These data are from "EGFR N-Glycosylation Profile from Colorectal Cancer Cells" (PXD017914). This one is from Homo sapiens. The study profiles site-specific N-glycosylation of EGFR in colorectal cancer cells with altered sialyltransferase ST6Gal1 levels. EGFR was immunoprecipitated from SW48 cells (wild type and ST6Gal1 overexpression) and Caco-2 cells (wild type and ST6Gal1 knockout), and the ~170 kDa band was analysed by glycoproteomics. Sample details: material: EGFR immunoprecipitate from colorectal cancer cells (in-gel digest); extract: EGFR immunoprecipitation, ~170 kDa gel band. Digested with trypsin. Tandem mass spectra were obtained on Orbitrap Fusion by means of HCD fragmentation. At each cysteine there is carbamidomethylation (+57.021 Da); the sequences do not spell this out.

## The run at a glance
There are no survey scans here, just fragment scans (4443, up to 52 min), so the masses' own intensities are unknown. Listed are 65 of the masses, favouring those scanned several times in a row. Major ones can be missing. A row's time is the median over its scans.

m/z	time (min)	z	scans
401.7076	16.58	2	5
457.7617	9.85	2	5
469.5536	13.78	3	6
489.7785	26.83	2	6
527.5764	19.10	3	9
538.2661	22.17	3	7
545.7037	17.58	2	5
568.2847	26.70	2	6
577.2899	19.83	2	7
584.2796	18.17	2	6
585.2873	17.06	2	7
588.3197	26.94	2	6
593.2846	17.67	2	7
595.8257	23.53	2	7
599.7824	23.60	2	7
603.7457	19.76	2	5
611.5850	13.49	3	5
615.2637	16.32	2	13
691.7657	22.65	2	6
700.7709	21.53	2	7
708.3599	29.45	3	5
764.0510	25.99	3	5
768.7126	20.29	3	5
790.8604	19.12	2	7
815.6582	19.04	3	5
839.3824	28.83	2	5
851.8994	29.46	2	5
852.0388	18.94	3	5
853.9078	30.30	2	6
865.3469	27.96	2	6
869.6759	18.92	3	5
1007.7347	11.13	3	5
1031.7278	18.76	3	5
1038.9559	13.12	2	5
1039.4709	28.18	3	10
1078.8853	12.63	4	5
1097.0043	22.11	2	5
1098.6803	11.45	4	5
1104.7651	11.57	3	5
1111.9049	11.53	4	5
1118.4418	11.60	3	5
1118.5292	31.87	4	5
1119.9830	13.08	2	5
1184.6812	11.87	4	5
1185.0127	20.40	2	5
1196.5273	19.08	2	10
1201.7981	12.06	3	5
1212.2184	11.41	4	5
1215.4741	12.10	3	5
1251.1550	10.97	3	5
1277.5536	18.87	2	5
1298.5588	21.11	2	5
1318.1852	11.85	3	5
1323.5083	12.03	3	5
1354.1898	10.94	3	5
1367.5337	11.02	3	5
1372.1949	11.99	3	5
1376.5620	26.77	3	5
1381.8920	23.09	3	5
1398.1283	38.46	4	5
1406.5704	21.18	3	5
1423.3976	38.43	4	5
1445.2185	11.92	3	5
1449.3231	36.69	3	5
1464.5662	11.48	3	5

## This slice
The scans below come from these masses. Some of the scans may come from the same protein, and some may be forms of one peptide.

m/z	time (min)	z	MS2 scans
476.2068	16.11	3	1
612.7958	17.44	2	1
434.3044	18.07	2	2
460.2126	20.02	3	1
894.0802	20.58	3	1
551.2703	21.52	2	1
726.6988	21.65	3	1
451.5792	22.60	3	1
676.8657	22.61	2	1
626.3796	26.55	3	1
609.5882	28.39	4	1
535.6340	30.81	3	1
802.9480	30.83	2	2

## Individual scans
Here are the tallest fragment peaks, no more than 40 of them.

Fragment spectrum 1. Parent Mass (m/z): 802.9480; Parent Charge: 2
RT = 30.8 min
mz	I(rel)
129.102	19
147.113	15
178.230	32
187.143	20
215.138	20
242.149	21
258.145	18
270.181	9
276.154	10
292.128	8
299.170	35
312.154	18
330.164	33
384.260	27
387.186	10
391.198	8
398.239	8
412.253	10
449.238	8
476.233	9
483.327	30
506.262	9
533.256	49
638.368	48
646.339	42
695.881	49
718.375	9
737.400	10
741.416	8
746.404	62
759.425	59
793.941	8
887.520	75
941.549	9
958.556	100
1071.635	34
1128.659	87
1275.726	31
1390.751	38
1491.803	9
First choice: ITDFGLAKLLGAEEK
Conf.: 99%
From: Epidermal growth factor receptor (EGFR, P00533)
Annotation: 129.102 is y1-H2O, 147.113 is y1, 187.143 is a2, 215.138 is b2, 242.149 is internal GLA, 258.145 is y2-H2O, 276.154 is y2, 312.154 is b3-H2O, 330.164 is b3, 387.186 is y3-H2O, 476.233 is y4, 533.256 is y5, 638.368 is y12++, 646.339 is y6, 695.881 is y13++, 718.375 is b7, 737.400 is y14-H2O++, 741.416 is y7-H2O, 746.404 is y14++, 759.425 is y7, 793.941 is precursor-H2O++, 887.520 is y8, 941.549 is b9-H2O, 958.556 is y9, 1071.635 is y10, 1128.659 is y11, 1275.726 is y12, 1390.751 is y13, 1491.803 is y14

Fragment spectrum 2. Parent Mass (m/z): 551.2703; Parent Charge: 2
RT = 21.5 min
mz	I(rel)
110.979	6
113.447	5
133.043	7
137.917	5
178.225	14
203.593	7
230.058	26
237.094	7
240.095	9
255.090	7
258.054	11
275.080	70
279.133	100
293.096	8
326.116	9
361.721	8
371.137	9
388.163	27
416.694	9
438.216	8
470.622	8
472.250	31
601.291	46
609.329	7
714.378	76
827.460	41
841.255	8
First choice: CNLLEGE[Methyl]PR
Conf.: 85%
From: Epidermal growth factor receptor (EGFR, P00533)
Annotation: 133.043 is a1, 258.054 is b2-NH3, 275.080 is b2, 371.137 is b3-NH3, 388.163 is b3, 472.250 is y4, 601.291 is y5, 714.378 is y6, 827.460 is y7

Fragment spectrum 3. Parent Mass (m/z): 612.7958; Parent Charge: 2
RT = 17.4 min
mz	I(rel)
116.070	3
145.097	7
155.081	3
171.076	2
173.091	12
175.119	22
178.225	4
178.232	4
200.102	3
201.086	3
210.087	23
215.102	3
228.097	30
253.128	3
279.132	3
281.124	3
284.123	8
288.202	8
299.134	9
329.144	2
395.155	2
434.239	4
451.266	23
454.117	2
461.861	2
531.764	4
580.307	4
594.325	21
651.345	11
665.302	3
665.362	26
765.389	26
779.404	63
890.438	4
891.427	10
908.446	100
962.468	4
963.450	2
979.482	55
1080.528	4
First choice: GSTAENAE[Methyl]YLR
Conf.: 60%
Could also be: GSTAE[Methyl]NAEYLR (30%)
From: Epidermal growth factor receptor (EGFR, P00533)
Annotation, assuming the first: 145.097 is internal TA-CO, 155.081 is internal TA-H2O, 173.091 is internal TA, 175.119 is y1, 201.086 is internal AE, 215.102 is internal AE[Methyl], 228.097 is b3-H2O, 288.202 is y2, 299.134 is b4-H2O, 329.144 is internal NAE[Methyl], 434.239 is y3-NH3, 451.266 is y3, 531.764 is y9-H2O++, 594.325 is y4, 665.362 is y5, 779.404 is y6, 890.438 is y7-H2O, 891.427 is y7-NH3, 908.446 is y7, 979.482 is y8, 1080.528 is y9

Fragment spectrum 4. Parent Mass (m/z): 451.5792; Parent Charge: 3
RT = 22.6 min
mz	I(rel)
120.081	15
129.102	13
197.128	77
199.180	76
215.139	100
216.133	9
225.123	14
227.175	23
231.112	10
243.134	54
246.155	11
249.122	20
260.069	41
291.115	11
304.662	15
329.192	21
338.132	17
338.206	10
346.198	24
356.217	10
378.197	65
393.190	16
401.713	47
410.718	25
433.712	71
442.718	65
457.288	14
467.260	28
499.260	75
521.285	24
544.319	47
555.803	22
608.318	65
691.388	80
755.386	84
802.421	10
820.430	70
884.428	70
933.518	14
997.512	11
First choice: ELIIEFSKM[Oxidation]AR
Conf.: 99%
From: Epidermal growth factor receptor (EGFR, P00533)
Annotation: 120.081 is imm(F), 199.180 is internal LI-CO, 215.139 is a2, 216.133 is internal SK, 225.123 is b2-H2O, 227.175 is internal LI, 243.134 is b2, 246.155 is y2, 304.662 is y5++, 329.192 is y3-CH4SO, 338.206 is b3-H2O, 346.198 is y6-CH4SO++, 356.217 is b3, 378.197 is y6++, 393.190 is y3, 410.718 is y7-CH4SO++, 433.712 is y7-H2O++, 442.718 is y7++, 457.288 is y4-CH4SO, 467.260 is y8-CH4SO++, 499.260 is y8++, 521.285 is y4, 544.319 is y5-CH4SO, 555.803 is y9++, 608.318 is y5, 691.388 is y6-CH4SO, 755.386 is y6, 820.430 is y7-CH4SO, 884.428 is y7, 933.518 is y8-CH4SO, 997.512 is y8

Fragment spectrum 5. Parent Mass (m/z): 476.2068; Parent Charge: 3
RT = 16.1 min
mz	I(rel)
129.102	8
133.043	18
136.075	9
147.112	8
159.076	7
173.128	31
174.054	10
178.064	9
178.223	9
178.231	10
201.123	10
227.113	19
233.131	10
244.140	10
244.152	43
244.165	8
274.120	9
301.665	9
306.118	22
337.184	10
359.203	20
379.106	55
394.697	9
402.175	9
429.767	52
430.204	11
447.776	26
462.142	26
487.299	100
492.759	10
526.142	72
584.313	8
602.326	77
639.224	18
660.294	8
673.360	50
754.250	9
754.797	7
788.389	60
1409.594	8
First choice: CW[Dioxidation]M[Oxidation]IDADSRPK
Conf.: 90%
From: Epidermal growth factor receptor (EGFR, P00533) (or a close relative)
Annotation: 129.102 is y1-H2O, 133.043 is a1, 147.112 is y1, 244.140 is internal SR, 244.152 is y4++, 244.165 is y2, 301.665 is y5++, 337.184 is y6++, 379.106 is b2, 394.697 is y7++, 430.204 is internal ADSR, 462.142 is b3-CH4SO, 487.299 is y4, 526.142 is b3, 584.313 is y5-H2O, 602.326 is y5, 639.224 is b4, 673.360 is y6, 754.250 is b5, 788.389 is y7

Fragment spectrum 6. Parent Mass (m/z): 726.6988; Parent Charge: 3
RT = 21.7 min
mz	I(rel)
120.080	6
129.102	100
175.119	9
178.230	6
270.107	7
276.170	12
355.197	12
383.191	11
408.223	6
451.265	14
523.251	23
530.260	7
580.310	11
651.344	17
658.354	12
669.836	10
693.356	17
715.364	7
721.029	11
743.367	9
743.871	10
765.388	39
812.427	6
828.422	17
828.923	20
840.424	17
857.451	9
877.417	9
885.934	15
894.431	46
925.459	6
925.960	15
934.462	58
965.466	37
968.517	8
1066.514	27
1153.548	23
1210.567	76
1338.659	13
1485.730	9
First choice: EAKPN[Ammonia-loss]GIFKGSTAENAEYLR
Conf.: 75%
From: Epidermal growth factor receptor (EGFR, P00533), if the peptide is right
Annotation: 120.080 is imm(F), 175.119 is y1, 276.170 is internal FK, 408.223 is b4-H2O, 451.265 is y3, 523.251 is b5, 580.310 is y4, 651.344 is y5, 669.836 is y12++, 693.356 is b7, 721.029 is precursor-NH3+++, 743.367 is y13++, 743.871 is y13++ iso1, 765.388 is y6, 812.427 is a8, 828.422 is y15++, 828.923 is y15++ iso1, 840.424 is b8, 894.431 is y7, 925.459 is y17++, 965.466 is y8, 968.517 is b9, 1066.514 is y9, 1153.548 is y10, 1210.567 is y11, 1338.659 is y12, 1485.730 is y13

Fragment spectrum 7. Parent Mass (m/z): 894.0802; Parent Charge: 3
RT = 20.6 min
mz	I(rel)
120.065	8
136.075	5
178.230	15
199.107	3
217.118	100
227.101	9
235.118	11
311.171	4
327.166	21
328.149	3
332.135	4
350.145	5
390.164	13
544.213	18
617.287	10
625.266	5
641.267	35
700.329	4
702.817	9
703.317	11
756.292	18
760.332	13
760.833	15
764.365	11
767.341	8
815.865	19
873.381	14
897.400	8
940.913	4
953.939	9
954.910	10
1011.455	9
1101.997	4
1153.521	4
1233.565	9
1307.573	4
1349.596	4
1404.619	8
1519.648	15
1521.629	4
First choice: DPHYQDPHSTAVGNPEYLNTVQPT
Conf.: 90%
From: Epidermal growth factor receptor (EGFR, P00533)
Annotation: 120.065 is y1, 136.075 is imm(Y), 199.107 is y2-H2O, 217.118 is y2, 227.101 is internal PE, 235.118 is internal PH, 327.166 is y3-H2O, 328.149 is y3-NH3, 332.135 is b3-H2O, 350.145 is b3, 390.164 is internal PEY, 544.213 is internal HYQD, 625.266 is b11++, 641.267 is b5, 703.317 is b13++, 756.292 is b6, 760.332 is b14++, 760.833 is b14++ iso1, 873.381 is b16++, 954.910 is b17++, 1011.455 is b18++, 1519.648 is b14

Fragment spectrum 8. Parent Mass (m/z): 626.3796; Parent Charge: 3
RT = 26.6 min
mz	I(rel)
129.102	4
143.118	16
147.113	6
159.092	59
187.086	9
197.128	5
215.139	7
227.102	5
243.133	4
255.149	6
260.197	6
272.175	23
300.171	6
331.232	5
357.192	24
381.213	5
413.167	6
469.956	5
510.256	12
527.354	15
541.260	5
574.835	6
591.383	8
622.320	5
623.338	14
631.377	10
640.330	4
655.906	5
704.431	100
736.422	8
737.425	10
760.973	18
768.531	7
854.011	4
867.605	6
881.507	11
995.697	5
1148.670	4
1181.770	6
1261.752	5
First choice: GLWIPEGEKVKIPVAIK
Conf.: 99%
From: Epidermal growth factor receptor (EGFR, P00533)
Annotation: 129.102 is y1-H2O, 143.118 is a2, 147.113 is y1, 159.092 is imm(W), 197.128 is internal PV, 227.102 is internal PE, 260.197 is y2, 272.175 is internal LW-CO, 300.171 is internal LW, 331.232 is y3, 357.192 is b3, 413.167 is internal PEGE, 527.354 is y5, 541.260 is internal PEGEK, 591.383 is y11++, 640.330 is internal PEGEKV, 655.906 is y12++, 704.431 is y13++, 760.973 is y14++, 768.531 is y7, 854.011 is y15++, 867.605 is y8, 995.697 is y9, 1181.770 is y11

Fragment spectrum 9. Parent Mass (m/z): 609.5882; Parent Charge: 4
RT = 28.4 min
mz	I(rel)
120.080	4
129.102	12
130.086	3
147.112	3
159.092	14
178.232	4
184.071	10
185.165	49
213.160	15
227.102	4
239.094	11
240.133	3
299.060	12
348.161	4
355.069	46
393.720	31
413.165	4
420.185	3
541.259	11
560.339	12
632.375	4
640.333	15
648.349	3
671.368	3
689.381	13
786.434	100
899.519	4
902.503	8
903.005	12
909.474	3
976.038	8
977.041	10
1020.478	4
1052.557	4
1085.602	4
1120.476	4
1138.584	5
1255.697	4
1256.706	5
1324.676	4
First choice: VLGSGAFGTVYKGLWIPEGEKVK
Conf.: 99%
From: Epidermal growth factor receptor (EGFR, P00533)
Annotation: 120.080 is imm(F), 129.102 is y1-H2O, 130.086 is y1-NH3, 147.112 is y1, 159.092 is imm(W), 185.165 is a2, 213.160 is b2, 227.102 is internal PE, 393.720 is y7++, 413.165 is internal PEGE, 541.259 is internal PEGEK, 560.339 is y5, 640.333 is internal PEGEKV, 671.368 is y6-H2O, 689.381 is y6, 786.434 is y7, 899.519 is y8, 902.503 is y16++, 903.005 is y16++ iso1, 976.038 is y17++, 1085.602 is y9, 1255.697 is y11, 1256.706 is y11 iso1

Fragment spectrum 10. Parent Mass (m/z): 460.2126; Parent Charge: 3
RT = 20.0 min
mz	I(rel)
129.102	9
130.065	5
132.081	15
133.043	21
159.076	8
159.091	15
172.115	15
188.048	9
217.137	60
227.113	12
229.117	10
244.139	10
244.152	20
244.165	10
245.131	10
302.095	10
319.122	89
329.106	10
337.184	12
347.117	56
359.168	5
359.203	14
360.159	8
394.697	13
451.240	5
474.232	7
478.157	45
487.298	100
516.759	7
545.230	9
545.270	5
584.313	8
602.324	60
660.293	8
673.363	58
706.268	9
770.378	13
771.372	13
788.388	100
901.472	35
Against scan 5, this peptide measures about 47.98 Da lighter. Shared peaks include that scan's y2, y4, y4++, y5, y6, y6++, y7 and y7++. Shifted by that mass: that scan's b3 to 478.157, b5 to 706.268.
First choice: CWMIDADSRPK
Conf.: 99%
From: Epidermal growth factor receptor (EGFR, P00533) (or a close relative)
Annotation: 129.102 is y1-H2O, 133.043 is a1, 159.091 is imm(W), 217.137 is internal MI-CO, 229.117 is internal ID, 244.139 is internal SR, 244.152 is y4++, 244.165 is y2, 245.131 is internal MI, 302.095 is internal DAD, 319.122 is a2, 329.106 is b2-H2O, 337.184 is y6++, 347.117 is b2, 359.168 is internal DSR, 360.159 is internal MID, 394.697 is y7++, 451.240 is y8++, 478.157 is b3, 487.298 is y4, 516.759 is y9++, 584.313 is y5-H2O, 602.324 is y5, 673.363 is y6, 706.268 is b5, 770.378 is y7-H2O, 788.388 is y7, 901.472 is y8

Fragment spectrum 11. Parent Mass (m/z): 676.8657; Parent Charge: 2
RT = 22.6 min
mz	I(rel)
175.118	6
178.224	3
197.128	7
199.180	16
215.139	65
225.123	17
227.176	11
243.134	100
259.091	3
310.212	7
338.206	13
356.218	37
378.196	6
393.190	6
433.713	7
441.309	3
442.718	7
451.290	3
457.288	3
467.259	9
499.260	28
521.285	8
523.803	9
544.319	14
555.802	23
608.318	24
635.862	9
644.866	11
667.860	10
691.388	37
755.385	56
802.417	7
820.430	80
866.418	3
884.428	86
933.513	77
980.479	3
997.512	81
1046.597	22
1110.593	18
Same neutral mass as scan 4, in a different charge state and at about the same time. Recurring here: scan 4's y5, y6, y6++, y7, y7++, y8, y8++ and y9++.
First choice: ELIIEFSKM[Oxidation]AR
Conf.: 99%
From: Epidermal growth factor receptor (EGFR, P00533)
Annotation: 175.118 is y1, 199.180 is internal LI-CO, 215.139 is a2, 225.123 is b2-H2O, 227.176 is internal LI, 243.134 is b2, 338.206 is b3-H2O, 356.218 is b3, 378.196 is y6++, 393.190 is y3, 433.713 is y7-H2O++, 442.718 is y7++, 451.290 is b4-H2O, 457.288 is y4-CH4SO, 467.259 is y8-CH4SO++, 499.260 is y8++, 521.285 is y4, 523.803 is y9-CH4SO++, 544.319 is y5-CH4SO, 555.802 is y9++, 608.318 is y5, 644.866 is precursor-CH4SO++, 667.860 is precursor-H2O++, 691.388 is y6-CH4SO, 755.385 is y6, 820.430 is y7-CH4SO, 866.418 is y7-H2O, 884.428 is y7, 933.513 is y8-CH4SO, 980.479 is y8-NH3, 997.512 is y8, 1046.597 is y9-CH4SO, 1110.593 is y9

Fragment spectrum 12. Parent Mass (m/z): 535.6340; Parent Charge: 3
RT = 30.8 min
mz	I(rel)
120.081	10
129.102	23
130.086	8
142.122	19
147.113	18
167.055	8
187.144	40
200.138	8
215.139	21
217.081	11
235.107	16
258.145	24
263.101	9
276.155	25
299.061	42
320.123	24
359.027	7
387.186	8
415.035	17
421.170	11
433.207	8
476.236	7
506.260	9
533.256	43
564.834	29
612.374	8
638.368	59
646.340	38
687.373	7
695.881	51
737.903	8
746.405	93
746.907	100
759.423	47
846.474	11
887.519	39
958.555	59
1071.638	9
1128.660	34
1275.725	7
The same neutral mass as scan 1, at another charge and at about the same time. Recurring here: scan 1's y8, y9, y10, y11, y12, y12++, y13++ and y14++.
First choice: ITDFGLAKLLGAEEK
Conf.: 99%
From: Epidermal growth factor receptor (EGFR, P00533)
Annotation: 120.081 is imm(F), 129.102 is y1-H2O, 130.086 is y1-NH3, 147.113 is y1, 187.144 is a2, 200.138 is internal AK, 215.139 is b2, 217.081 is internal TD, 235.107 is internal DF-CO, 258.145 is y2-H2O, 263.101 is internal DF, 276.155 is y2, 320.123 is internal DFG, 387.186 is y3-H2O, 421.170 is internal TDFG, 433.207 is internal DFGL, 476.236 is y4, 533.256 is y5, 564.834 is y11++, 638.368 is y12++, 646.340 is y6, 687.373 is y13-NH3++, 695.881 is y13++, 746.405 is y14++, 746.907 is y14++ iso1, 759.423 is y7, 846.474 is b8, 887.519 is y8, 958.555 is y9, 1071.638 is y10, 1128.660 is y11, 1275.725 is y12

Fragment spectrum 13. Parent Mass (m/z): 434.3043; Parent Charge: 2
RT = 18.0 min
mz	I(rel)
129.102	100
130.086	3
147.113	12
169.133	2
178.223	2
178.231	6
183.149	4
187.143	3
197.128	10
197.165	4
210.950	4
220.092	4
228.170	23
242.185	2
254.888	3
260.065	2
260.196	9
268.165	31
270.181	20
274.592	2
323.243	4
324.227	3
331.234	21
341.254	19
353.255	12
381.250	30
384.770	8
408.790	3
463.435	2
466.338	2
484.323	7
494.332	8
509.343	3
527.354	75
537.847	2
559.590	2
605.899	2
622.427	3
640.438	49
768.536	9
Relative to scan 8, this peptide measures about 1009.52 Da lighter. The peaks in common include that scan's y1, y2, y3, y5 and y7.
First choice: VKIPVAIK
Conf.: 98%
From: Epidermal growth factor receptor (EGFR, P00533) (or a close relative)
Annotation: 129.102 is y1-H2O, 130.086 is y1-NH3, 147.113 is y1, 169.133 is internal PV-CO, 197.128 is internal PV, 228.170 is b2, 242.185 is y2-H2O, 260.196 is y2, 268.165 is internal PVA, 323.243 is b3-H2O, 324.227 is b3-NH3, 331.234 is y3, 341.254 is b3, 381.250 is internal IPVA, 384.770 is y7++, 527.354 is y5, 640.438 is y6, 768.536 is y7

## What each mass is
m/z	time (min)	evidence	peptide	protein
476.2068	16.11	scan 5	CW[Dioxidation]M[Oxidation]IDADSRPK	EGFR (or a close relative)
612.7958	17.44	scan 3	GSTAENAE[Methyl]YLR (site uncertain)	EGFR
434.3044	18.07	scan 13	VKIPVAIK	EGFR (or a close relative)
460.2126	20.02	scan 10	CWMIDADSRPK	EGFR (or a close relative)
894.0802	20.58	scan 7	DPHYQDPHSTAVGNPEYLNTVQPT	EGFR
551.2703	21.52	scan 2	CNLLEGE[Methyl]PR	EGFR
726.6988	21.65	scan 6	EAKPN[Ammonia-loss]GIFKGSTAENAEYLR (uncertain)	EGFR, if the peptide is right
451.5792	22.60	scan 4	ELIIEFSKM[Oxidation]AR	EGFR
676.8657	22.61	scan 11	ELIIEFSKM[Oxidation]AR	EGFR
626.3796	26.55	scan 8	GLWIPEGEKVKIPVAIK	EGFR
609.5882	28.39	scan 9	VLGSGAFGTVYKGLWIPEGEKVK	EGFR
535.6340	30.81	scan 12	ITDFGLAKLLGAEEK	EGFR
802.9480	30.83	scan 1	ITDFGLAKLLGAEEK	EGFR

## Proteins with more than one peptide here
- Scans 1, 2, 3, 4, 5, 7, 8, 9, 10, 11, 12 and 13: 9 peptides of Epidermal growth factor receptor (EGFR, P00533). These scans cover residues 539-547, 717-745, 853-867, 950-960, 963-973, 1122-1145 and 1189-1199 of its 1210 residues. 2 of the peptides could also come from a close relative. Scan 6 may belong here too.